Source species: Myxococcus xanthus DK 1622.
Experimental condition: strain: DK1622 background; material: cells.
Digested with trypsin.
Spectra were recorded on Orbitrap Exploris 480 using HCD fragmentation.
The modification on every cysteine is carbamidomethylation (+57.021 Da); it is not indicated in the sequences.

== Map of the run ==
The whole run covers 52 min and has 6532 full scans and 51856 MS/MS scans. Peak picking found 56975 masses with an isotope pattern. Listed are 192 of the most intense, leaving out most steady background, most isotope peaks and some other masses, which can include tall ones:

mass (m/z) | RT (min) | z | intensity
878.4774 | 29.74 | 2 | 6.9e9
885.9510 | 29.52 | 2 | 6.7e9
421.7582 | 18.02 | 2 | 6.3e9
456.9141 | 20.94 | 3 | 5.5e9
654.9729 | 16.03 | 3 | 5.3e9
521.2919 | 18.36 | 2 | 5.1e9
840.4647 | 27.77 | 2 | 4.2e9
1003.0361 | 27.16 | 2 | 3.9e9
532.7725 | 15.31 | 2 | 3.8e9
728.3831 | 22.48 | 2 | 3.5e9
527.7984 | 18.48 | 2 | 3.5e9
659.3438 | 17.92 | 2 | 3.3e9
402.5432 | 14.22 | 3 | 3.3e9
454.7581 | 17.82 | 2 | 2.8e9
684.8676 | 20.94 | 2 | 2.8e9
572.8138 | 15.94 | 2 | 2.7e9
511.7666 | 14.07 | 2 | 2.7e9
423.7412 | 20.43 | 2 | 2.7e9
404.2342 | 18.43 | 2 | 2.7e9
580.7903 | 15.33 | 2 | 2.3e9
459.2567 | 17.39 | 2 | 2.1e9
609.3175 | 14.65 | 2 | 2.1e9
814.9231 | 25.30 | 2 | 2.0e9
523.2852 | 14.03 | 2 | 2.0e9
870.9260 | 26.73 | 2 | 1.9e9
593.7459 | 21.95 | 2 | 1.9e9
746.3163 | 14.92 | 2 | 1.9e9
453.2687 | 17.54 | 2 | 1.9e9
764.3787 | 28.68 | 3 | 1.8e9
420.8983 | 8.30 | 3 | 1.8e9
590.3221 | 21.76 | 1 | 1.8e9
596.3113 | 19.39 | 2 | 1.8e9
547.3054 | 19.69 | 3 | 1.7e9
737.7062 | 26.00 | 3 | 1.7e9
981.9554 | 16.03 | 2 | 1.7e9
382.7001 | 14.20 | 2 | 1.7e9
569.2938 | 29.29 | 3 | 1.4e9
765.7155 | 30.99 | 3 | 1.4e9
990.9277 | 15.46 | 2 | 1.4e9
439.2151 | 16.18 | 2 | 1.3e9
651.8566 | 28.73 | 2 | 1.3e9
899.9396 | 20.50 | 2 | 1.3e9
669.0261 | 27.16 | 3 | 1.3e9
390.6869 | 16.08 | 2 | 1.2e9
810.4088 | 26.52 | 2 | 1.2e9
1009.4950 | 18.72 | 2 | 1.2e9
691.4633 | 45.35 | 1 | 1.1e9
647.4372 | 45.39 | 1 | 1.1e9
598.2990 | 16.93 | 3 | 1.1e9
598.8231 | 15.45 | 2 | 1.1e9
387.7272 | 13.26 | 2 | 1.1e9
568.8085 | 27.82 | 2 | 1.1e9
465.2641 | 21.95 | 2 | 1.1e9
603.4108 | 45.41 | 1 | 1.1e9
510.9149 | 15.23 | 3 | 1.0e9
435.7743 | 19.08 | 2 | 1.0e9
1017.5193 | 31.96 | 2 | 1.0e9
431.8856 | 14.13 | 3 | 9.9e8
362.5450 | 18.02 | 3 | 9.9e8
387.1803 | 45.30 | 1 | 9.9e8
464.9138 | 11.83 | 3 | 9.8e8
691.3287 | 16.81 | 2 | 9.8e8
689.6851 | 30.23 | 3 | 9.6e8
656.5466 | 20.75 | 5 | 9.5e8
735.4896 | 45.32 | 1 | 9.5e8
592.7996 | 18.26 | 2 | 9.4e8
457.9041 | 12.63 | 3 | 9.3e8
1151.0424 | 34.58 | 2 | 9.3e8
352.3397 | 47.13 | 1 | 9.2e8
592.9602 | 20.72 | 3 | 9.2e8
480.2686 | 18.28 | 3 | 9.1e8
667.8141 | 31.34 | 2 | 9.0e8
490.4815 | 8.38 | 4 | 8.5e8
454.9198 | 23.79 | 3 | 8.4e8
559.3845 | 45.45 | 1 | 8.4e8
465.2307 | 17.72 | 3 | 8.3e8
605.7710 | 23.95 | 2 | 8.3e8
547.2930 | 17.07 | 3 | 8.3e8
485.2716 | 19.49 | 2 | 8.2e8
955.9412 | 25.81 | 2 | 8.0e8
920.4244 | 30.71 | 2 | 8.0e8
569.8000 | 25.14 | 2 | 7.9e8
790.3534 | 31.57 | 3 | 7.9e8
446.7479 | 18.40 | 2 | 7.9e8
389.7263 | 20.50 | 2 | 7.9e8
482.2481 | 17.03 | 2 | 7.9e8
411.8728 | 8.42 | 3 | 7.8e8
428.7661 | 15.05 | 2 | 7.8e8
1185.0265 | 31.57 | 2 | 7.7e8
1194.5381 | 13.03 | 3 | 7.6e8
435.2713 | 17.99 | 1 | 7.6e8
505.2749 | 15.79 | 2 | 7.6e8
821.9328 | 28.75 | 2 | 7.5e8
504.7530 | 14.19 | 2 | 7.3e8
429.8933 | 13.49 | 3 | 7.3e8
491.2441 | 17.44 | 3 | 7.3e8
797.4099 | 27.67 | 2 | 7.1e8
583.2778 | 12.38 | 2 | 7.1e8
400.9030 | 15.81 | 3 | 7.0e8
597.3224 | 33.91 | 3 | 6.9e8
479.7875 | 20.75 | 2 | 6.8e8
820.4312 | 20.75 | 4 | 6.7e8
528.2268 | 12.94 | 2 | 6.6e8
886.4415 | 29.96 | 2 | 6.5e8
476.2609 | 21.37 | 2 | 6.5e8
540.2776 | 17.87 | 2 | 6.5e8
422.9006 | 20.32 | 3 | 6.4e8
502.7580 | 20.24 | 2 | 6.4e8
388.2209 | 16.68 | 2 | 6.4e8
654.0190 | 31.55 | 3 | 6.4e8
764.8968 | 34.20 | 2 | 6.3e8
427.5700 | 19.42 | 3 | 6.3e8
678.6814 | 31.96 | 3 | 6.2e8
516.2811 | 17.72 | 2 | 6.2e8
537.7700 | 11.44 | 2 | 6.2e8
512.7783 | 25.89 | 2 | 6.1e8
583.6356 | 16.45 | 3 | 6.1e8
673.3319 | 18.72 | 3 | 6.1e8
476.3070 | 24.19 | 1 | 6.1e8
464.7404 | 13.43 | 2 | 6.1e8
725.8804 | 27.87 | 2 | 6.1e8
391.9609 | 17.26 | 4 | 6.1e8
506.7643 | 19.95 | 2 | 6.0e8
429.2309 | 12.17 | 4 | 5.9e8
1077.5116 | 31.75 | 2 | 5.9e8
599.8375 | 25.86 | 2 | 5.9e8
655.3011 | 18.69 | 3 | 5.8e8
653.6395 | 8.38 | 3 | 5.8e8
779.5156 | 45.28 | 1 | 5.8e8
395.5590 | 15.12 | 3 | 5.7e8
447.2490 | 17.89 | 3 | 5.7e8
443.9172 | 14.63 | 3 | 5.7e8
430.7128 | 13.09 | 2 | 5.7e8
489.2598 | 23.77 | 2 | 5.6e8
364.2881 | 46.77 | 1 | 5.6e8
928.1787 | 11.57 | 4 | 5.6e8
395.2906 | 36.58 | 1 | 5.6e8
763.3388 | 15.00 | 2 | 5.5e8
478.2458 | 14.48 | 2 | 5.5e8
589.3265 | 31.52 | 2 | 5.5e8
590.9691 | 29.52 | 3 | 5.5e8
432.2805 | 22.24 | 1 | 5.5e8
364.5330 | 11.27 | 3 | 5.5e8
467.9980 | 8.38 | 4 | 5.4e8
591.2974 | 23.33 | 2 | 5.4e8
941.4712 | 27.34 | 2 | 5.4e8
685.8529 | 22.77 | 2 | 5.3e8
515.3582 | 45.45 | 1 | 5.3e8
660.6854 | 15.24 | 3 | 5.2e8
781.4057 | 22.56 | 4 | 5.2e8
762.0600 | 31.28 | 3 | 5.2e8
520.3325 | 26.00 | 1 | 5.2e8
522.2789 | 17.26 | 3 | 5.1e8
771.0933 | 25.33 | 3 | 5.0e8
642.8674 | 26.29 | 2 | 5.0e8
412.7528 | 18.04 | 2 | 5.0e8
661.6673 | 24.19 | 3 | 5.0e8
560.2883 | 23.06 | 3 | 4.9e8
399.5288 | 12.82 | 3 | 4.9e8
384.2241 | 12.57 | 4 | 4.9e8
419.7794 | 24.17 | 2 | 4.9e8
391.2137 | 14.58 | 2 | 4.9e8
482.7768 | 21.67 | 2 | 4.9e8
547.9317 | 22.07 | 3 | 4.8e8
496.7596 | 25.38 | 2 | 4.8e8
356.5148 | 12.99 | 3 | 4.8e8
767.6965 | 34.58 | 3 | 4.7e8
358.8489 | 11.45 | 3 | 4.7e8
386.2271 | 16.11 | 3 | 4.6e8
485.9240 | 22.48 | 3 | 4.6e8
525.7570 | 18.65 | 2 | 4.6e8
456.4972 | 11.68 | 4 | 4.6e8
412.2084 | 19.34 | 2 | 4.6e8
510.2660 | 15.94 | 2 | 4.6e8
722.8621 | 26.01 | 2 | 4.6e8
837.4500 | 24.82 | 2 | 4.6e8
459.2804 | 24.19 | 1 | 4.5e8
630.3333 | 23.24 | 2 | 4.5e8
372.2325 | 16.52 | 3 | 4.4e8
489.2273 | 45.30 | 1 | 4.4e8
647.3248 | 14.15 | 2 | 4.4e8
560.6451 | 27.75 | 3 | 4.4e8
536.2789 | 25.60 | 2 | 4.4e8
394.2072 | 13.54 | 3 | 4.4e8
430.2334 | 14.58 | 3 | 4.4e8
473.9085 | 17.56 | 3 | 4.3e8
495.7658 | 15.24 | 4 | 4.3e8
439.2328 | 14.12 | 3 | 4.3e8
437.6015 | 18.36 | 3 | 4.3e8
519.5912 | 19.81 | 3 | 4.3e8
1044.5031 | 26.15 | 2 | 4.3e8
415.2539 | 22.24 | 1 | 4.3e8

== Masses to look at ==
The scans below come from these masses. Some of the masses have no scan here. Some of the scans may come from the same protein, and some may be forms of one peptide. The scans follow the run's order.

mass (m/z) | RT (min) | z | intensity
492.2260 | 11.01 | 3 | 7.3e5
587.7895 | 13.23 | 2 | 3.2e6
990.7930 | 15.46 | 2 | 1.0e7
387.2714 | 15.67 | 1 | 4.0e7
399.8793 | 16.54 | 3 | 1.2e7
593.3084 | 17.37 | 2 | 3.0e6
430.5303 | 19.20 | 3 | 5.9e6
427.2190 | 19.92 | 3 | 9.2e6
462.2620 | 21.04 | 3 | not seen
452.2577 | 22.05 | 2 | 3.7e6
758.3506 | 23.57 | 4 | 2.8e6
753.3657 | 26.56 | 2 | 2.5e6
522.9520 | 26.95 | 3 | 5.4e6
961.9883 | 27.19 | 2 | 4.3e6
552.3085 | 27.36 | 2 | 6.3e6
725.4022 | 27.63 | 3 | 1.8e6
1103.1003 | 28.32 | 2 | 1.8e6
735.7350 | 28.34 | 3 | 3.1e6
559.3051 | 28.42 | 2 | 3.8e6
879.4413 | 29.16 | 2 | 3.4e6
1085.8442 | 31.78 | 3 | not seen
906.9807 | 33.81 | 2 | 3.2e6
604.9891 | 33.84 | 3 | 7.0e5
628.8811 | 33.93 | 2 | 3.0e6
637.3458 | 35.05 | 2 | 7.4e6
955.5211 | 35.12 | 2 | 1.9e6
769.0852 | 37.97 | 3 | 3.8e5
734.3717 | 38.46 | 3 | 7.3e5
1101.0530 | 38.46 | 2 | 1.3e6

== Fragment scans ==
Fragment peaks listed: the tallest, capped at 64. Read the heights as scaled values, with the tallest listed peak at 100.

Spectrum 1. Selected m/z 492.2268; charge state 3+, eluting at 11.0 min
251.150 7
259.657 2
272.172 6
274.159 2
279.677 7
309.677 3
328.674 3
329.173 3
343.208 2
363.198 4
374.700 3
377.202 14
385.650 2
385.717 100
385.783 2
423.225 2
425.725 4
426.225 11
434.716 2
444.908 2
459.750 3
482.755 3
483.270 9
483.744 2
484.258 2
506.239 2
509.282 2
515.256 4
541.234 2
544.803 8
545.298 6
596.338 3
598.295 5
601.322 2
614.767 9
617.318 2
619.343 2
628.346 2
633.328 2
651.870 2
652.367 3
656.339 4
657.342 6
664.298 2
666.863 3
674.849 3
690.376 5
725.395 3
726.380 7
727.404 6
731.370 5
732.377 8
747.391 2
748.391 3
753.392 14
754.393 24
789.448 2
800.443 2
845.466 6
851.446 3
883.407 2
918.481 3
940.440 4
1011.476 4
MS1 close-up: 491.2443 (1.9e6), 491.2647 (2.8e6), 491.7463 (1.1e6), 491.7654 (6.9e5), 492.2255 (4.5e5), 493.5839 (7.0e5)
Labelled peaks: y5 (633.328); y7 (883.407); y8 (940.440); y9 (1011.476); y9^2 (506.239); y11^2 (614.767); y12^2 (664.298)
First choice: FVGCAGSYDDKQK
How sure: 75%
Protein: Iron-sulfur cluster binding protein (MXAN_0286, Q1DFK7), if the peptide is right

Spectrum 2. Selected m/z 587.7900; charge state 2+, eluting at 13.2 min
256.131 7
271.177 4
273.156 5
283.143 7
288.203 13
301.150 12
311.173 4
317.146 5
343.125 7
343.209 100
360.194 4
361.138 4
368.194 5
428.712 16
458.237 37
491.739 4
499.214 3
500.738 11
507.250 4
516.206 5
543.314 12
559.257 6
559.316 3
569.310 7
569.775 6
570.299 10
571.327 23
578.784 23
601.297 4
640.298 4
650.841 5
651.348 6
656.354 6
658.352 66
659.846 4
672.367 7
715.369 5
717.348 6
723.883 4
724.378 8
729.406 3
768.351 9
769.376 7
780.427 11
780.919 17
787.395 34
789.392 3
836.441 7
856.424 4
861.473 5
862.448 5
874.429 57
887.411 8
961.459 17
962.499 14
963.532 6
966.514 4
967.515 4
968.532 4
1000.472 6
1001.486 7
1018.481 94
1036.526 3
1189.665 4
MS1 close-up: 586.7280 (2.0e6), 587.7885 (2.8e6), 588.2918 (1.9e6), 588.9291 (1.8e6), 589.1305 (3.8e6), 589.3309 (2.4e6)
Labelled peaks: y3 (343.209); y4 (458.237); y5 (571.327); y6 (658.352); y7 (787.395); y8 (874.429); y9 (961.459); y10 (1018.481); b4 (301.150); b8 (717.348); y8-H2O (856.424); y8-H2O^2 (428.712); y10-H2O^2 (500.738); b4-H2O (283.143); b6-H2O (499.214); a4 (273.156); p-H2O^2 (578.784); internal-GSSE (361.138)
First choice: GVGSSESIDPAR
How sure: 99%
Protein: Non-ribosomal peptide synthase/polyketide synthase (MXAN_4299, Q1D4E9)

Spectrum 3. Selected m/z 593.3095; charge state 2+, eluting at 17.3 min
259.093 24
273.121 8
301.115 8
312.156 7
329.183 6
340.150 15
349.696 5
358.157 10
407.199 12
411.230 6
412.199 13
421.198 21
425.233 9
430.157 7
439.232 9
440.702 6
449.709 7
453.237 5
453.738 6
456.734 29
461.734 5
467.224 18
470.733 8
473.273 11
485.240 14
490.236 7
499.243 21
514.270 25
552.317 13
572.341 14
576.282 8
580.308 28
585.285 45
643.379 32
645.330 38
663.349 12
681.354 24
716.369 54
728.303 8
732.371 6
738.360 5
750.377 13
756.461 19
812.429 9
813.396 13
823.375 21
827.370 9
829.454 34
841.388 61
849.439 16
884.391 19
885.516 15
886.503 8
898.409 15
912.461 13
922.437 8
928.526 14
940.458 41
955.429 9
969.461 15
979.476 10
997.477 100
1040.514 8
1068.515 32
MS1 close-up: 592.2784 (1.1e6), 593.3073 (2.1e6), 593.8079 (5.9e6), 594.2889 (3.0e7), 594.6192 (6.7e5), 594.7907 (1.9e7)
Labelled peaks: y4 (473.273); y5 (572.341); y6 (643.379); y7 (756.461); b4 (301.115); b5 (430.157); a4 (273.121)
First choice: N[Deamidated]GGAELAVTQPK
How sure: 85%
Protein: Non-ribosomal peptide synthase/polyketide synthase (MXAN_4299, Q1D4E9)

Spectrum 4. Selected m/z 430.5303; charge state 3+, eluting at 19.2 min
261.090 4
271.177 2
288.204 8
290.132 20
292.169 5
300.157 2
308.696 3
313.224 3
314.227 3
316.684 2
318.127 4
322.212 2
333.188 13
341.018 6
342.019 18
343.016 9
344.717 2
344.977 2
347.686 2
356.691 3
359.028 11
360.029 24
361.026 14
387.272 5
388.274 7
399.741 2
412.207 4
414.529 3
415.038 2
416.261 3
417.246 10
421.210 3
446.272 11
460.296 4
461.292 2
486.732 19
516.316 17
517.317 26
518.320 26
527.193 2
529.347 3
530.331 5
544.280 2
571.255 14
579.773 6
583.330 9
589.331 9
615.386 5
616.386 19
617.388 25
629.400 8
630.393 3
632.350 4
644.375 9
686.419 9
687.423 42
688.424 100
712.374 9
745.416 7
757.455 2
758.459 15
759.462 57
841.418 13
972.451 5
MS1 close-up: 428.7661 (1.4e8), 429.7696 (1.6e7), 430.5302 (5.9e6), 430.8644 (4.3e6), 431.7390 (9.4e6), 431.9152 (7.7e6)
Labelled peaks: y3 (333.188); y4 (446.272); y5 (583.330); y5^2 (292.169); y6 (712.374); y6^2 (356.691); y7 (841.418); y7^2 (421.210); y8 (972.451); y8^2 (486.732); y9^2 (579.773); b2 (318.127); y6-H2O^2 (347.686); y7-H2O^2 (412.207); y9-NH3^2 (571.255); a2 (290.132); internal-MEEH (527.193)
First choice: MWMEEHIGTR
How sure: 99%
Protein: Iron-sulfur cluster binding protein (MXAN_0286, Q1DFK7)

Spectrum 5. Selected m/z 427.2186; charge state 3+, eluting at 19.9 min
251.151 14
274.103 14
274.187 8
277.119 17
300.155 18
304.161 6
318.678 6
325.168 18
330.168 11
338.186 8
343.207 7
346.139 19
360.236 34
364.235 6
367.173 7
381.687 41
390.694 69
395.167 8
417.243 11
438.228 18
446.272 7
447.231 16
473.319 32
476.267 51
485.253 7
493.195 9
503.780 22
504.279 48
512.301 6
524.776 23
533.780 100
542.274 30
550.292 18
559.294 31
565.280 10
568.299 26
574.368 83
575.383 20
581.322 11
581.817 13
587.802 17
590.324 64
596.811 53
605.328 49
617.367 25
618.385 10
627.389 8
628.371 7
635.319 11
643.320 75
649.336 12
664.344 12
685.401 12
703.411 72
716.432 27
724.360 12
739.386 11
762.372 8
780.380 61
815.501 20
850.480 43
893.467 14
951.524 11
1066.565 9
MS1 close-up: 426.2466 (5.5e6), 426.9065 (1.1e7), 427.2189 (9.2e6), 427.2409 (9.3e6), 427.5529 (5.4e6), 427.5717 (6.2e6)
Labelled peaks: y2 (338.186); y3 (485.253); y4 (542.274); y5 (643.320); y6 (780.380); y6^2 (390.694); y7 (893.467); y7^2 (447.231); y8^2 (503.780); y9^2 (568.299); y10^2 (596.811); b3 (274.103); y6-H2O (762.372); y6-H2O^2 (381.687); y7-H2O^2 (438.228); y9-H2O^2 (559.294); y10-H2O^2 (587.802); internal-GEL (300.155); internal-LLH (364.235)
First choice: SGELLHTGFYR
How sure: 99%
Protein: Non-ribosomal peptide synthase/polyketide synthase (MXAN_4299, Q1D4E9)
Likely interfering peptide: AGEAHVVLSLER, charge 3, m/z 427.57; its peaks: y2 (304.161); y3 (417.243); y4 (504.279); y5 (617.367); b7 (664.344); y6 (716.432); y7 (815.501)

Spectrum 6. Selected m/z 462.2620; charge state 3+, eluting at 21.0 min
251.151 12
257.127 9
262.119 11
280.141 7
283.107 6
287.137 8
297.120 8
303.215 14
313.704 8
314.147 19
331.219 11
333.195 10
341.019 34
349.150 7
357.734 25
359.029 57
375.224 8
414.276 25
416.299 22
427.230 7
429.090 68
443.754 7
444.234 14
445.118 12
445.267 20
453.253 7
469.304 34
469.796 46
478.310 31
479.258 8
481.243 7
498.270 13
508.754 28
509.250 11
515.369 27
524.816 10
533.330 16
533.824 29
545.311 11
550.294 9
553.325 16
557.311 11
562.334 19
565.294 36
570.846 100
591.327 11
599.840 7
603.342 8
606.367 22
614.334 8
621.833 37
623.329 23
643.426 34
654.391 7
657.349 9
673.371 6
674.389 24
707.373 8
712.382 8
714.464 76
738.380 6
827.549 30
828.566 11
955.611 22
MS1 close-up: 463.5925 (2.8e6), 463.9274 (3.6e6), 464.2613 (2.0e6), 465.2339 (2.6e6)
Labelled peaks: y2 (303.215); y3 (416.299); y4 (515.369); y5 (643.426); y6 (714.464); y6^2 (357.734); y7 (827.549); y7^2 (414.276); y8 (955.611); y8^2 (478.310); y10^2 (570.846); y11^2 (606.367); y5-NH3^2 (313.704); y8-NH3^2 (469.796); y9-NH3^2 (533.824); y10-NH3^2 (562.334); b4-H2O (283.107); internal-QQ (257.127); internal-GQQ (314.147); internal-GQQL (427.230)
First choice: DGAGQQLAQVLKR selected as M+1
How sure: 99%
Protein: Non-ribosomal peptide synthase/polyketide synthase (MXAN_4299, Q1D4E9)

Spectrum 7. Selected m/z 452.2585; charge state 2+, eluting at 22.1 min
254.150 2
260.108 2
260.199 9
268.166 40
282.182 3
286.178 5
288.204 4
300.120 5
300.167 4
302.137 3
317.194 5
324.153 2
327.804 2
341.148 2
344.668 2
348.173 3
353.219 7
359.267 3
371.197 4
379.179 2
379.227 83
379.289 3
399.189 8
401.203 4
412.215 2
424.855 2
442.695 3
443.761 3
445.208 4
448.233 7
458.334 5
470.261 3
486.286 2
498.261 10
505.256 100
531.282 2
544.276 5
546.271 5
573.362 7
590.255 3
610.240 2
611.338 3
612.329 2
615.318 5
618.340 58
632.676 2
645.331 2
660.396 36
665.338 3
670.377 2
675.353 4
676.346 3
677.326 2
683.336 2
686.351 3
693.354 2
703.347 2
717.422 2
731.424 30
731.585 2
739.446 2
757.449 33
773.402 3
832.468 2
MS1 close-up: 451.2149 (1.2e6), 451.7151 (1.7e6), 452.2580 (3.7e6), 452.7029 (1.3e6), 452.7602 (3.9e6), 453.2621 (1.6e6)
Labelled peaks: y3 (317.194); y4 (448.233); y5 (505.256); y6 (618.340); y7 (731.424); y8 (832.468); b3 (286.178); y3-NH3 (300.167); b3-H2O (268.166); internal-GMA (260.108)
First choice: ATLLGMAAR
How sure: 99%
Protein: Non-ribosomal peptide synthase/polyketide synthase (MXAN_4299, Q1D4E9)

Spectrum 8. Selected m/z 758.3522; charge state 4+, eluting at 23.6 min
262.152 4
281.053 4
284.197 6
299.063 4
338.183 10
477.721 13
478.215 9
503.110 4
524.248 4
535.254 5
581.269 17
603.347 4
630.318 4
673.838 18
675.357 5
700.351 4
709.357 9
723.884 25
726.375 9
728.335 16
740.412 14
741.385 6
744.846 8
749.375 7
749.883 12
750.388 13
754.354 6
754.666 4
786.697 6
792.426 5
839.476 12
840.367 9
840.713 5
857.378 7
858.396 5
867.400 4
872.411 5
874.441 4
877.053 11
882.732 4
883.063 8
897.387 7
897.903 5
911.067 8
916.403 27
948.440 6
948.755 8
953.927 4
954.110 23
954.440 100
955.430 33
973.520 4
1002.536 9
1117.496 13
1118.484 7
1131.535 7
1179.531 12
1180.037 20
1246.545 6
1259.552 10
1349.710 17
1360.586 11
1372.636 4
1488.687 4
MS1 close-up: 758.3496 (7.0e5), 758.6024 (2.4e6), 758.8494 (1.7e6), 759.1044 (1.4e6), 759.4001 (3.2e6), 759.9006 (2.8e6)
Labelled peaks: y2 (338.183); y4 (524.248); y5 (581.269); y6 (728.335); y7 (857.378); y8 (954.440); y8^2 (477.721); y9 (1117.496); y10 (1246.545); y11 (1360.586); y12 (1488.687); y12^2 (744.846); y18^3 (754.354); y19^2 (1179.531); y19^3 (786.697); y20^2 (1259.552); y21^3 (882.732); y22^3 (916.403); y23^3 (954.110); b3 (284.197); y7-NH3 (840.367); b16-H2O^2 (948.440); internal-KNEY (535.254); y21^3 13C (883.063); y19^2 13C (1180.037)
First choice: AVITQCPHCFNTIKNEYPEFGGEYR
How sure: 99%
Protein: Iron-sulfur cluster binding protein (MXAN_0286, Q1DFK7)

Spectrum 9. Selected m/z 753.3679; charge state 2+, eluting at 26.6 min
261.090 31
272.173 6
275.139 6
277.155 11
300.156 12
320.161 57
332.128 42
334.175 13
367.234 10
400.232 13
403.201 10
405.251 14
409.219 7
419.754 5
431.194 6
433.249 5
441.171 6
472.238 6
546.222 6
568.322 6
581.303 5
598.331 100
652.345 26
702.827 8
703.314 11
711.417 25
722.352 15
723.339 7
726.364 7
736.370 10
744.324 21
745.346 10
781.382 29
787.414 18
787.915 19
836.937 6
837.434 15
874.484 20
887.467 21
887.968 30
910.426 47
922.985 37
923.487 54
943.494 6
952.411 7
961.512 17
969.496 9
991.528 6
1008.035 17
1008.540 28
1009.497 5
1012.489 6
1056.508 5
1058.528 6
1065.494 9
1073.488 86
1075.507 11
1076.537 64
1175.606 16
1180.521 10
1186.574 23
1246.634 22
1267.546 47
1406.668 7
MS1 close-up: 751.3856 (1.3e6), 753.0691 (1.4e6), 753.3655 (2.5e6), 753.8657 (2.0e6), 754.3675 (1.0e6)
Labelled peaks: y3 (409.219); y6 (652.345); y7 (781.382); y8 (910.426); y9 (1073.488); y10 (1186.574); y12 (1406.668); b3 (320.161); b4 (433.249); a4 (405.251); internal-GYL (334.175)
First choice: VGYLYEEGSVFSR
How sure: 99%
Protein: Non-ribosomal peptide synthase/polyketide synthase (MXAN_4299, Q1D4E9)

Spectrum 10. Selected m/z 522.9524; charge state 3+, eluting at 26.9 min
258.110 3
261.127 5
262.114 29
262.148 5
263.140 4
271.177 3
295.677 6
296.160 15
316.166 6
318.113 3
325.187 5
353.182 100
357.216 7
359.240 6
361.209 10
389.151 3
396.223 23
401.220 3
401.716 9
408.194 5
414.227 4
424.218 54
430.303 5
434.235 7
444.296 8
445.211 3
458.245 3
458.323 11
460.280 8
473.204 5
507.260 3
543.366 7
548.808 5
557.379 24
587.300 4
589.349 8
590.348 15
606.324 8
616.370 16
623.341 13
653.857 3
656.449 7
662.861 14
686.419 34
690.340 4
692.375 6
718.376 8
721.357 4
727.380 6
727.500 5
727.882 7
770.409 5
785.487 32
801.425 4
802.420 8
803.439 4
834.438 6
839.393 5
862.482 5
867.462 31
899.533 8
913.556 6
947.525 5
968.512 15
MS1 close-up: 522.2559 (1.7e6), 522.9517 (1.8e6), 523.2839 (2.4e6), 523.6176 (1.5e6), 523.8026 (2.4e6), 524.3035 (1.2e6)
Labelled peaks: y3 (361.209); y4 (460.280); y5 (623.341); y6 (770.409); y7 (867.462); y7^2 (434.235); y8 (968.512); y9^2 (548.808); y10^2 (606.324); y11^2 (662.861); y12^2 (727.380); y11-H2O^2 (653.857); y12-H2O^2 (718.376); y12^2 13C (727.882)
First choice: LELDKTPFYVVDK
How sure: 99%
Protein: Non-ribosomal peptide synthase/polyketide synthase (MXAN_4299, Q1D4E9)
Likely interfering peptide: MGEALVGLVR, charge 2, m/z 522.80; its peaks: b3 (318.113); b4 (389.151); y4 (444.296); y5 (543.366); y6 (656.449)

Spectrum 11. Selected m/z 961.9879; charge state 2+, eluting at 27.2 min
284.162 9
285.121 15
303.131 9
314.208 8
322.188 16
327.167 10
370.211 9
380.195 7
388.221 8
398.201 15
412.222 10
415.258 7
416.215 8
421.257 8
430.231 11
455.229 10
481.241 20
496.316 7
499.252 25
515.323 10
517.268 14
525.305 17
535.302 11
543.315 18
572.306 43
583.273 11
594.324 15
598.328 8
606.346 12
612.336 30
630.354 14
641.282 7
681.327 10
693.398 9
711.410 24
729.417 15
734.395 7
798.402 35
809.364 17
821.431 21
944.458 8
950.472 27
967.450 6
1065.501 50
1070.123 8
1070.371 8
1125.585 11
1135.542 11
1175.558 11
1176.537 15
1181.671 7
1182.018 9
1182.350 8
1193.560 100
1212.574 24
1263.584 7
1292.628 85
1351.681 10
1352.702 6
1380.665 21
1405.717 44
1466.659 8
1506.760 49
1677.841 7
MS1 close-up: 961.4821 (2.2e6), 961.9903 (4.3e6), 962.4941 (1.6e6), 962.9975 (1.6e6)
Labelled peaks: y6 (572.306); y8 (798.402); y12 (1212.574); y14 (1380.665); b3 (314.208); b4 (415.258); b6 (543.315); b8 (711.410); b12 (1125.585); b14 (1351.681); b18 (1677.841); b6-H2O (525.305); b8-H2O (693.398); a6 (515.323); internal-TGAP (327.167); internal-PTGAQ (455.229); internal-PAPTSE (583.273); internal-PTSEPE (641.282)
First choice: SLLTGAPAPTSEPEPTGAQV
How sure: 90%
Protein: Transporter (MXAN_6785, Q1CXH1)
Likely interfering peptide: SGASLTLVQDESQANVFR, charge 2, m/z 961.48; its peaks: b4 (303.131); y2 (322.188); b5 (416.215); y3 (421.257); y4 (535.302); b8 (729.417); y6 (734.395); y7 (821.431); y8 (950.472); y9 (1065.501); y10 (1193.560); y11 (1292.628); y12 (1405.717); y13 (1506.760)

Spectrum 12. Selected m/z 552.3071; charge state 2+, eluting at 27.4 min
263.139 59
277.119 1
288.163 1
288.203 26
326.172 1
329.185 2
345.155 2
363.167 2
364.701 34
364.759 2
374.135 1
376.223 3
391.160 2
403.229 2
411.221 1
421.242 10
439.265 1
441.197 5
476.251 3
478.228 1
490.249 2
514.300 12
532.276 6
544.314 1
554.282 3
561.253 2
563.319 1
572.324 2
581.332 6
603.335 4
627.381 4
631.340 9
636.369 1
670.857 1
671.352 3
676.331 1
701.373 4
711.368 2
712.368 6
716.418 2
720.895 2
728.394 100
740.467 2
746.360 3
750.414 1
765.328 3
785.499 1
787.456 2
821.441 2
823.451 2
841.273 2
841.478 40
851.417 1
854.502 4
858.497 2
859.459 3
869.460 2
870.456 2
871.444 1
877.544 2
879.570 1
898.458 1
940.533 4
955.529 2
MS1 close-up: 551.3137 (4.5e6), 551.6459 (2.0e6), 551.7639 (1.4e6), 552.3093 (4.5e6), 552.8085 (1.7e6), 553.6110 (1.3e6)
Labelled peaks: y2 (288.203); y3 (403.229); y4 (532.276); y5 (631.340); y6 (728.394); y6^2 (364.701); y7 (841.478); y7^2 (421.242); b2 (263.139); b3 (376.223); y6-NH3 (711.368); internal-PVE (326.172); internal-PVED (441.197); internal-PVEDL (554.282)
First choice: YVLPVEDLR
How sure: 99%
Protein: Non-ribosomal peptide synthase/polyketide synthase (MXAN_4299, Q1D4E9)

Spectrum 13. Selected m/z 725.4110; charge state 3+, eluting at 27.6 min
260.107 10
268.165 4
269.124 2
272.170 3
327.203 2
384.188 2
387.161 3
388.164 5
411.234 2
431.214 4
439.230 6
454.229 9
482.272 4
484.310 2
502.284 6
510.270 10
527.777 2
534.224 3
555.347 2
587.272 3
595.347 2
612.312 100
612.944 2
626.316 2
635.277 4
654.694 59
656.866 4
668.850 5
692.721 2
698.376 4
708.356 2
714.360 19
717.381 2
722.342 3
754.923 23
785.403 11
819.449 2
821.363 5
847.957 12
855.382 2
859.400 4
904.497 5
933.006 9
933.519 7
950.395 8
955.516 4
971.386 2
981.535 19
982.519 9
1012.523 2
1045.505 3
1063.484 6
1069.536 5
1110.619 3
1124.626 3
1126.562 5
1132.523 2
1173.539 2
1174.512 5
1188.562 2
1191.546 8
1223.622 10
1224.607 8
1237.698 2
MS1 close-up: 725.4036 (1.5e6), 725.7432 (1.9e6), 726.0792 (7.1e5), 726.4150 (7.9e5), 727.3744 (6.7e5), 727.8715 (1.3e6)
Labelled peaks: y13^2 (656.866); y15^2 (754.923); y16^2 (819.449); y17^2 (847.957); y18^2 (904.497); y19^2 (933.006); y20^2 (981.535); y20^3 (654.694)
First choice: VLPGLGEPVPVRLETSSPAAGK
How sure: 90%
Protein: Transporter (MXAN_6785, Q1CXH1)

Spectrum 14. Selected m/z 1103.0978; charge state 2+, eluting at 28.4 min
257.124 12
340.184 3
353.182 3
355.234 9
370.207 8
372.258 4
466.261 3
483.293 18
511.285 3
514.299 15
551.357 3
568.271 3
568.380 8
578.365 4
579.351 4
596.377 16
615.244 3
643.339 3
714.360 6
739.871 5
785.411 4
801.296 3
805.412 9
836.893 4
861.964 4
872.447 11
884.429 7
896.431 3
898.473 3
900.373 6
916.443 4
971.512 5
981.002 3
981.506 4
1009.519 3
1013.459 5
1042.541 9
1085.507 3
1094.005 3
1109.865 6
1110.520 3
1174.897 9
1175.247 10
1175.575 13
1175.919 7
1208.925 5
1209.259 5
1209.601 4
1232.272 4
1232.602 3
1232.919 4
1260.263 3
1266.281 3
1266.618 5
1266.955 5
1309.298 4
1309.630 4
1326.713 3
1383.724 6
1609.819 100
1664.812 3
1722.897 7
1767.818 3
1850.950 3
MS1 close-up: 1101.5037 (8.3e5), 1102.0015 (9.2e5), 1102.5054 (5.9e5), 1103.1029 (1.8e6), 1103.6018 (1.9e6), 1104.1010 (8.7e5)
Labelled peaks: y4 (514.299); y5 (643.339); y7 (785.411); y8 (872.447); y9 (971.512); y10 (1042.541); y13 (1326.713); y14 (1383.724); y16 (1609.819); y16^2 (805.412); y17 (1722.897); y17^2 (861.964); y18 (1850.950); b3 (355.234); b4 (483.293); b5 (596.377); y19-H2O^2 (981.002); y19-NH3^2 (981.506); b4-NH3 (466.261); b5-H2O (578.365); b5-NH3 (579.351); a5 (568.380); internal-QQ (257.124); internal-LPE (340.184); internal-IQQ (370.207); internal-PEGGNI (568.271)
First choice: LIQQLPEGGNIAVSAAEPELR
How sure: 99%
Protein: Non-ribosomal peptide synthase/polyketide synthase (MXAN_4299, Q1D4E9)

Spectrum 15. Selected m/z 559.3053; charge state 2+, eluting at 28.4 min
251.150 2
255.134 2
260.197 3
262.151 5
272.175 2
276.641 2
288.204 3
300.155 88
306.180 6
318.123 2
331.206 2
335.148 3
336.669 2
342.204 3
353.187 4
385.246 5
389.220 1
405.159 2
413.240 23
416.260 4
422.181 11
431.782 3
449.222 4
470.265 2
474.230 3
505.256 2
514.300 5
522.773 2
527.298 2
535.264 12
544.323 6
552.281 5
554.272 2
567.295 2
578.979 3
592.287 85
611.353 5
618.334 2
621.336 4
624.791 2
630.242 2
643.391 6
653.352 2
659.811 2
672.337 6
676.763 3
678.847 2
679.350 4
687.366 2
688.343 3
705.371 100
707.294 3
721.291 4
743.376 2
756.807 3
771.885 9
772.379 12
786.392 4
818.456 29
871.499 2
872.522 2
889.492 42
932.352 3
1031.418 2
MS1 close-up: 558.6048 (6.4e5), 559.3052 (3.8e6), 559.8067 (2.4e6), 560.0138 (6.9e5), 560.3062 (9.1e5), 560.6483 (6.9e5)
Labelled peaks: y2 (335.148); y3 (422.181); y4 (535.264); y5 (592.287); y6 (705.371); y6^2 (353.187); y7 (818.456); y8 (889.492); b3 (300.155); b4 (413.240); y2-NH3 (318.123); y3-NH3 (405.159); y6-H2O (687.366); y6-NH3 (688.343); a4 (385.246)
First choice: DIAIIGLSCR
How sure: 99%
Protein: Non-ribosomal peptide synthase/polyketide synthase (MXAN_4299, Q1D4E9)

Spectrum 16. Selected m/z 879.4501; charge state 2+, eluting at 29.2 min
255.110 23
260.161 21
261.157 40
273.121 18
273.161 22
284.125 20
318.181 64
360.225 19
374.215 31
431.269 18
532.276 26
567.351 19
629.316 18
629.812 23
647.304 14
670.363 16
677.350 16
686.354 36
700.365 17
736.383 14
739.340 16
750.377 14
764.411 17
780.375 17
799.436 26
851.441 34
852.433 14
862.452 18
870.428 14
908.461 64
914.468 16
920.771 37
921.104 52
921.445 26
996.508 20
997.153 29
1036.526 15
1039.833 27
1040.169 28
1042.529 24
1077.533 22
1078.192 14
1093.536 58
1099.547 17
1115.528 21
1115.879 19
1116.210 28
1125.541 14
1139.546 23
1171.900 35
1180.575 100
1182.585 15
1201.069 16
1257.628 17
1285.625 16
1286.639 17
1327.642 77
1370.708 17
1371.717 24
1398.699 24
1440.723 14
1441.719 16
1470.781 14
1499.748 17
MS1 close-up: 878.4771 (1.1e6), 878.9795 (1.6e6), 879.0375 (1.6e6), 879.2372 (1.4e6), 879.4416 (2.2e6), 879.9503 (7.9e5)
Labelled peaks: y4 (374.215); y7 (764.411); y8 (851.441); y9 (908.461); y10 (1036.526); y11 (1093.536); y12 (1180.575); y13 (1327.642); y14 (1440.723); b3 (318.181); b4 (431.269); b12 (1285.625); b14 (1441.719); a12 (1257.628); internal-SGQ-H2O (255.110); internal-SGQ (273.121); b12 13C (1286.639)
First choice: VAFLFSGQGSQYVGAAR
How sure: 99%
Protein: Non-ribosomal peptide synthase/polyketide synthase (MXAN_4299, Q1D4E9)

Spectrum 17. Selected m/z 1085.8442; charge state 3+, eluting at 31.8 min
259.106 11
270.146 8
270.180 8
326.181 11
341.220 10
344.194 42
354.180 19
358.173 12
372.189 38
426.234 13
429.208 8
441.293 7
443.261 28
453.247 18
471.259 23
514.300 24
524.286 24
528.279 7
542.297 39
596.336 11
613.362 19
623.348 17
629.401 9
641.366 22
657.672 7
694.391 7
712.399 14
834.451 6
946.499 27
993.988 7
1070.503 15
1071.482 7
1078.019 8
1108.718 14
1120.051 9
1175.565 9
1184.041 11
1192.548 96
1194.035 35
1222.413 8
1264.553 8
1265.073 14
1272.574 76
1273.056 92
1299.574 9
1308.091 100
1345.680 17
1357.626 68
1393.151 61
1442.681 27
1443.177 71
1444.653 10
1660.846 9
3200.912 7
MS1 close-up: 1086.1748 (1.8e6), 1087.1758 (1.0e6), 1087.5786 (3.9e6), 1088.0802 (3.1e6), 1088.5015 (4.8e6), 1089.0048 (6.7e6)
Labelled peaks: y8 (946.499); y10 (1175.565); y12 (1345.680); y15 (1660.846); y19^2 (1070.503); y21^2 (1192.548); y22^2 (1272.574); y23^2 (1308.091); y24^2 (1357.626); y25^2 (1393.151); y26^2 (1442.681); b4 (259.106); b5 (372.189); b6 (471.259); b7 (542.297); b8 (641.366); b9 (712.399); y21-NH3^2 (1184.041); y23-NH3^2 (1299.574); b5-H2O (354.180); b6-H2O (453.247); b7-H2O (524.286); b8-H2O (623.348); b9-H2O (694.391); a5 (344.194); a6 (443.261); a7 (514.300); internal-GIVA (341.220); y26^2 13C (1443.177)
First choice: GGSGIVAVACPFCSTMLSDAVNDTGREENIK
How sure: 90%
Protein: Iron-sulfur cluster binding protein (MXAN_0286, Q1DFK7)

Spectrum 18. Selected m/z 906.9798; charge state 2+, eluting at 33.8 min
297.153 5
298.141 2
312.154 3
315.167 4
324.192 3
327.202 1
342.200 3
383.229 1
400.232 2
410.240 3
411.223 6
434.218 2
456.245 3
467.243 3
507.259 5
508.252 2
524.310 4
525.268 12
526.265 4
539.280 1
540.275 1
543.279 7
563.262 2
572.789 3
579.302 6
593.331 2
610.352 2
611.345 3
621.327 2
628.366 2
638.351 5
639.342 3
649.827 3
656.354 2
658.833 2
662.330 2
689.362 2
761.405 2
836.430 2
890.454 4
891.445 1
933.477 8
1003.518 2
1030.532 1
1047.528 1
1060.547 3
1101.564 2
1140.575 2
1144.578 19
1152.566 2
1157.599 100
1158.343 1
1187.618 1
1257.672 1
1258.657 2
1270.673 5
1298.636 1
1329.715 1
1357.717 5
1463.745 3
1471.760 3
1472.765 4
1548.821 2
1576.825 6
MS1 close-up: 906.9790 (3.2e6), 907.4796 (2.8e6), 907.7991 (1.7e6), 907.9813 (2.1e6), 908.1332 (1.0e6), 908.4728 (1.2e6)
Labelled peaks: y3 (434.218); y4 (563.262); y5 (662.330); y6 (761.405); y8 (1003.518); y9 (1060.547); y10 (1157.599); y10^2 (579.302); y11 (1270.673); y12 (1357.717); y13 (1471.760); b3 (342.200); b4 (456.245); b5 (543.279); y10-NH3 (1140.575); b3-H2O (324.192); b5-H2O (525.268); b6-H2O (638.351); b6-NH3 (639.342); internal-LNS-H2O (297.153); internal-LNS (315.167); internal-VLN (327.202); y13 13C (1472.765)
First choice: EVLNSIPGLEVVEMQR
How sure: 99%
Protein: Iron-sulfur cluster binding protein (MXAN_0286, Q1DFK7)
Likely interfering peptide: GYLNRPDLTAQSFLPNPFSTTPGAR, charge 3, m/z 907.46; its peaks: y4 (400.232); y7 (689.362); y8 (836.430); y9 (933.477); b9 (1030.532); y10 (1047.528); b10 (1101.564); y11 (1144.578)

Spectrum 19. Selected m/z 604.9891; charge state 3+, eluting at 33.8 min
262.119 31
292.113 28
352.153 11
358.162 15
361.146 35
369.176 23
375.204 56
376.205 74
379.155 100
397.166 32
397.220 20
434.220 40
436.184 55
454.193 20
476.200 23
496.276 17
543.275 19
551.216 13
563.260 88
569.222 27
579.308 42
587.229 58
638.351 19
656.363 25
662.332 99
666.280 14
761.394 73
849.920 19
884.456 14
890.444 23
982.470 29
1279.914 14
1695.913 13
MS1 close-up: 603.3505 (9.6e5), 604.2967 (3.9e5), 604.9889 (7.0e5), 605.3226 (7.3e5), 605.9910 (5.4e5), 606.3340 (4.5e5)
The same neutral mass as scan 18, in a different charge state and at about the same time. The peaks in common include scan 18's b5, y3, y4, y5, y6 and y10^2.
Labelled peaks: y3 (434.220); y4 (563.260); y5 (662.332); y6 (761.394); y7 (890.444); y10^2 (579.308); b5 (543.275); b6 (656.363); b6-H2O (638.351); internal-PGLEV (496.276)
First choice: EVLNSIPGLEVVEMQR
How sure: 90%
Protein: Iron-sulfur cluster binding protein (MXAN_0286, Q1DFK7)

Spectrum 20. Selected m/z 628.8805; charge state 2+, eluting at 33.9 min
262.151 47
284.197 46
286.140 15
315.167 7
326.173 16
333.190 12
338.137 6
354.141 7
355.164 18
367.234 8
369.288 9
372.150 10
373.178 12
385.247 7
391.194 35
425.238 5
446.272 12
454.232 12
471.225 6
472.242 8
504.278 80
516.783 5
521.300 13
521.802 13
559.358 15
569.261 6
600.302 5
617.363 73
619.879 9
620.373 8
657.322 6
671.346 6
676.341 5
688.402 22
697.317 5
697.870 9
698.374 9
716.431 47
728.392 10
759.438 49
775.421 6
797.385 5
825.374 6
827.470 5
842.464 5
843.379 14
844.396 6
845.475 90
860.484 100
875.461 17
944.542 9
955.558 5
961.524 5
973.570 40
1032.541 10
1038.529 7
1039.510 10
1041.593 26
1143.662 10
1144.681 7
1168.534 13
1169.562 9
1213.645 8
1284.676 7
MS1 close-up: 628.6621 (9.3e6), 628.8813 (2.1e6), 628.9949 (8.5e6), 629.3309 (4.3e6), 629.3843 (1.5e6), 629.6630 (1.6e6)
Labelled peaks: y2 (262.151); y3 (333.190); y4 (446.272); y5 (559.358); y6 (688.402); y7 (759.438); y8 (860.484); y9 (973.570); b3 (284.197); y9-H2O (955.558); p-H2O^2 (619.879); p-NH3^2 (620.373); internal-GLLT (385.247)
First choice: LGLLTAELLASR
How sure: 99%
Protein: Non-ribosomal peptide synthase/polyketide synthase (MXAN_4299, Q1D4E9)
Likely interfering peptide: GEVSVQAGDPVEVLLESR, charge 3, m/z 628.67; its peaks: b3 (286.140); y3 (391.194); b5 (472.242); y4 (504.278); b6 (600.302); y5 (617.363); y6 (716.431); y7 (845.475); y8 (944.542); b11 (1039.510); y9 (1041.593); y11 (1213.645); y12 (1284.676)

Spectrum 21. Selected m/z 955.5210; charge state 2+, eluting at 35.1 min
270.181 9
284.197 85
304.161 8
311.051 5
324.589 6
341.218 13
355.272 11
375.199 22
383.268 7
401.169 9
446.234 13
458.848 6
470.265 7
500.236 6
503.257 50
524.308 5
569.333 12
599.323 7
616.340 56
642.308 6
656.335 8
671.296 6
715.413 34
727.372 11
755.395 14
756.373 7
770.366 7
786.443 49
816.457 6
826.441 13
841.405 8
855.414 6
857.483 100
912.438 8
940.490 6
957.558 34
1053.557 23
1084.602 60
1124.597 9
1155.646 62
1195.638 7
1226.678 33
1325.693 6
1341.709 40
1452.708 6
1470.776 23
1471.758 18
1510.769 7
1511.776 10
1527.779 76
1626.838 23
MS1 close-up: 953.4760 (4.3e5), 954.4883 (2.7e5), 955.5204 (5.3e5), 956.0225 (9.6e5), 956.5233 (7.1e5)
Labelled peaks: y2 (304.161); y3 (375.199); y4 (446.234); y5 (503.257); y6 (616.340); y7 (715.413); y8 (786.443); y9 (857.483); y11 (1084.602); y12 (1155.646); y13 (1226.678); y14 (1341.709); y15 (1470.776); y16 (1527.779); y17 (1626.838); b3 (284.197); b4 (383.268); b6 (569.333); b8 (755.395); b9 (826.441); b11 (1053.557); b12 (1124.597); b13 (1195.638); y6-NH3 (599.323); y10-NH3^2 (470.265); y15-NH3^2 (727.372); y16-NH3 (1510.769); a4 (355.272); internal-AVV (270.181); internal-VAAV (341.218); internal-VGED (401.169); y16-NH3 13C (1511.776)
First choice: LAVVGEDAAQVAAVLGAAER
How sure: 99%
Protein: Non-ribosomal peptide synthase/polyketide synthase (MXAN_4299, Q1D4E9)

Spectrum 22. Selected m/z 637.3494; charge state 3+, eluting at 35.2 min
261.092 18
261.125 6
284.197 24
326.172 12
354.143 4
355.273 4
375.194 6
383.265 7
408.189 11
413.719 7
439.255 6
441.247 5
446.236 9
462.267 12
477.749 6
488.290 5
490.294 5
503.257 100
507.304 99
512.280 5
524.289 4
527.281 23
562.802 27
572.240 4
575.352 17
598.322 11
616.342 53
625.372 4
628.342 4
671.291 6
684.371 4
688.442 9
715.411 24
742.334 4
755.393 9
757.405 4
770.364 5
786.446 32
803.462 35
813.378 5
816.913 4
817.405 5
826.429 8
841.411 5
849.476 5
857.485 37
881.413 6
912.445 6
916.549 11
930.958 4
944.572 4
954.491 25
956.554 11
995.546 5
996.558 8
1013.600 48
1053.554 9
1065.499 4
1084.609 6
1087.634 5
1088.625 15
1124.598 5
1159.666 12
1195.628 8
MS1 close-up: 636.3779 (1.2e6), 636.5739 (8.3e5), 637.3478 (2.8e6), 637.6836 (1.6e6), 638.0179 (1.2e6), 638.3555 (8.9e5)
The same neutral mass as scan 21, in a different charge state and at about the same time. Recurring here: scan 21's y3, y4, y5, y6, y7, y8, y9 and y11.
Labelled peaks: y3 (375.194); y4 (446.236); y5 (503.257); y6 (616.342); y7 (715.411); y8 (786.446); y9 (857.485); y10 (956.554); y11 (1084.609); b3 (284.197); b4 (383.265); b8 (755.393); b9 (826.429); b10 (954.491); b11 (1053.554); b12 (1124.598); b13 (1195.628); a4 (355.273)
First choice: LAVVGEDAAQVAAVLGAAER
How sure: 99%
Protein: Non-ribosomal peptide synthase/polyketide synthase (MXAN_4299, Q1D4E9)
Likely interfering peptide: MEPLDILSLSR, charge 2, m/z 637.34; its peaks: b2 (261.092); y4 (462.267); y5 (575.352); y7 (803.462); y8 (916.549); y9 (1013.600)

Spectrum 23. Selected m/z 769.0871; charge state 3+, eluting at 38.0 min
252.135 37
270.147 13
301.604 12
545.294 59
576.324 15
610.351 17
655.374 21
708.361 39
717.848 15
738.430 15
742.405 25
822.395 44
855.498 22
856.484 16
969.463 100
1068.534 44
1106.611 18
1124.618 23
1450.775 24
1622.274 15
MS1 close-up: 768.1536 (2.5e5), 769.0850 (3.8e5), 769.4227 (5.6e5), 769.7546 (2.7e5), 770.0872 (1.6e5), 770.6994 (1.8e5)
Labelled peaks: y5 (545.294); y6 (708.361); y7 (822.395); y8 (969.463); y9 (1068.534); y13 (1450.775); b7 (655.374); b8 (742.405); b9 (855.498); b12 (1124.618); b12-H2O (1106.611)
First choice: LQSGLGVSLPATLVFNYPTAEK
How sure: 90%
Protein: Non-ribosomal peptide synthase/polyketide synthase (MXAN_4299, Q1D4E9)

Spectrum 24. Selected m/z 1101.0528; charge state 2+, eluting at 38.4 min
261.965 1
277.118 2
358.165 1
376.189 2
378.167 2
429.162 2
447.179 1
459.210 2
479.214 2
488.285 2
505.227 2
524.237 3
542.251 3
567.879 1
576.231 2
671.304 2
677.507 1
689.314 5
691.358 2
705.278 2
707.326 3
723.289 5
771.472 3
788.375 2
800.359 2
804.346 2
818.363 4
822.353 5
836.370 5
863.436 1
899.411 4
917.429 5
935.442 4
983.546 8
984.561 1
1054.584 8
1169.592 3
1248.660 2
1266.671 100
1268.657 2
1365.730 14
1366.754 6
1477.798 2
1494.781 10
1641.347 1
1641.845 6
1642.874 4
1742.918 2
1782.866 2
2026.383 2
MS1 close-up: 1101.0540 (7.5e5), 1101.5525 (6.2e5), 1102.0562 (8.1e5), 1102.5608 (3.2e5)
Labelled peaks: y4 (488.285); y7 (771.472); y9 (983.546); y10 (1054.584); y12 (1266.671); y13 (1365.730); y14 (1494.781); y15 (1641.845); y16 (1742.918); b3 (358.165); b4 (459.210); b6 (707.326); b7 (836.370); b8 (935.442); y12-H2O (1248.660); y16-NH3^2 (863.436); b5-H2O (542.251); b6-H2O (689.314); b7-H2O (818.363); b8-H2O (917.429); internal-FE (277.118); internal-FEV (376.189); internal-TFE (378.167); internal-ETTF (479.214)
First choice: IDETTFEVPDAPDALVEALR
How sure: 99%
Protein: Non-ribosomal peptide synthase/polyketide synthase (MXAN_4299, Q1D4E9)

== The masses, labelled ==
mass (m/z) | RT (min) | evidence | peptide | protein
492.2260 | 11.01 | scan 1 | FVGCAGSYDDKQK (uncertain) | Iron-sulfur cluster binding protein (Q1DFK7), if the peptide is right
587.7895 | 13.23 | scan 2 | GVGSSESIDPAR | Non-ribosomal peptide synthase/polyketide synthase (Q1D4E9)
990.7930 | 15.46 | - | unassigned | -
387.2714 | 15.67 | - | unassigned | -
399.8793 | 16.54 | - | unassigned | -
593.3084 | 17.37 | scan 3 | N[Deamidated]GGAELAVTQPK | Non-ribosomal peptide synthase/polyketide synthase (Q1D4E9)
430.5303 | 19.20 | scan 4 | MWMEEHIGTR | Iron-sulfur cluster binding protein (Q1DFK7)
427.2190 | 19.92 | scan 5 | SGELLHTGFYR | Non-ribosomal peptide synthase/polyketide synthase (Q1D4E9)
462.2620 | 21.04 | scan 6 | DGAGQQLAQVLKR selected as M+1 | Non-ribosomal peptide synthase/polyketide synthase (Q1D4E9)
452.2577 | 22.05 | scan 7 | ATLLGMAAR | Non-ribosomal peptide synthase/polyketide synthase (Q1D4E9)
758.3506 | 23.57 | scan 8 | AVITQCPHCFNTIKNEYPEFGGEYR | Iron-sulfur cluster binding protein (Q1DFK7)
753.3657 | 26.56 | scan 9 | VGYLYEEGSVFSR | Non-ribosomal peptide synthase/polyketide synthase (Q1D4E9)
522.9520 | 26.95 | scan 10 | LELDKTPFYVVDK | Non-ribosomal peptide synthase/polyketide synthase (Q1D4E9)
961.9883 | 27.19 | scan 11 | SLLTGAPAPTSEPEPTGAQV | Transporter (Q1CXH1)
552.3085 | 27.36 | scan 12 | YVLPVEDLR | Non-ribosomal peptide synthase/polyketide synthase (Q1D4E9)
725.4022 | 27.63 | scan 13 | VLPGLGEPVPVRLETSSPAAGK | Transporter (Q1CXH1)
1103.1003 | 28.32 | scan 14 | LIQQLPEGGNIAVSAAEPELR | Non-ribosomal peptide synthase/polyketide synthase (Q1D4E9)
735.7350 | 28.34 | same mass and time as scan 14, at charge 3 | LIQQLPEGGNIAVSAAEPELR | Non-ribosomal peptide synthase/polyketide synthase (Q1D4E9)
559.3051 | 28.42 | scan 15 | DIAIIGLSCR | Non-ribosomal peptide synthase/polyketide synthase (Q1D4E9)
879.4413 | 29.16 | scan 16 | VAFLFSGQGSQYVGAAR | Non-ribosomal peptide synthase/polyketide synthase (Q1D4E9)
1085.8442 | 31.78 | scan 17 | GGSGIVAVACPFCSTMLSDAVNDTGREENIK | Iron-sulfur cluster binding protein (Q1DFK7)
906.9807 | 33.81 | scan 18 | EVLNSIPGLEVVEMQR | Iron-sulfur cluster binding protein (Q1DFK7)
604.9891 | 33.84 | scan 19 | EVLNSIPGLEVVEMQR | Iron-sulfur cluster binding protein (Q1DFK7)
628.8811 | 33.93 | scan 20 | LGLLTAELLASR | Non-ribosomal peptide synthase/polyketide synthase (Q1D4E9)
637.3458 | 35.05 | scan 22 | LAVVGEDAAQVAAVLGAAER | Non-ribosomal peptide synthase/polyketide synthase (Q1D4E9)
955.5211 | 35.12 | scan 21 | LAVVGEDAAQVAAVLGAAER | Non-ribosomal peptide synthase/polyketide synthase (Q1D4E9)
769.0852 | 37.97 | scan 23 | LQSGLGVSLPATLVFNYPTAEK | Non-ribosomal peptide synthase/polyketide synthase (Q1D4E9)
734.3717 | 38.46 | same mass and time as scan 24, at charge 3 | IDETTFEVPDAPDALVEALR | Non-ribosomal peptide synthase/polyketide synthase (Q1D4E9)
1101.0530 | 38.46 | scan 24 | IDETTFEVPDAPDALVEALR | Non-ribosomal peptide synthase/polyketide synthase (Q1D4E9)

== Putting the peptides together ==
- Scans 2, 3, 5, 6, 7, 9, 10, 12, 14, 15, 16, 20, 21, 22, 23 and 24: 15 peptides of Non-ribosomal peptide synthase/polyketide synthase (MXAN_4299, Q1D4E9). These scans cover residues 149-157, 535-545, 632-643, 1153-1162, 1355-1367, 1530-1542, 1640-1659, 1679-1695, 1800-1820, 1952-1960, 2374-2386, 2403-2422, 2597-2608, 2870-2881 and 2900-2921 of its 2973 residues.
- Scans 4, 8, 17, 18 and 19: 4 peptides of Iron-sulfur cluster binding protein (MXAN_0286, Q1DFK7). These scans cover residues 520-544, 591-606, 621-630 and 672-702 of its 735 residues. Scan 1 may belong here too.
- Scans 11 and 13: 2 peptides of Transporter (MXAN_6785, Q1CXH1). These scans cover residues 605-626 and 680-699 of its 699 residues.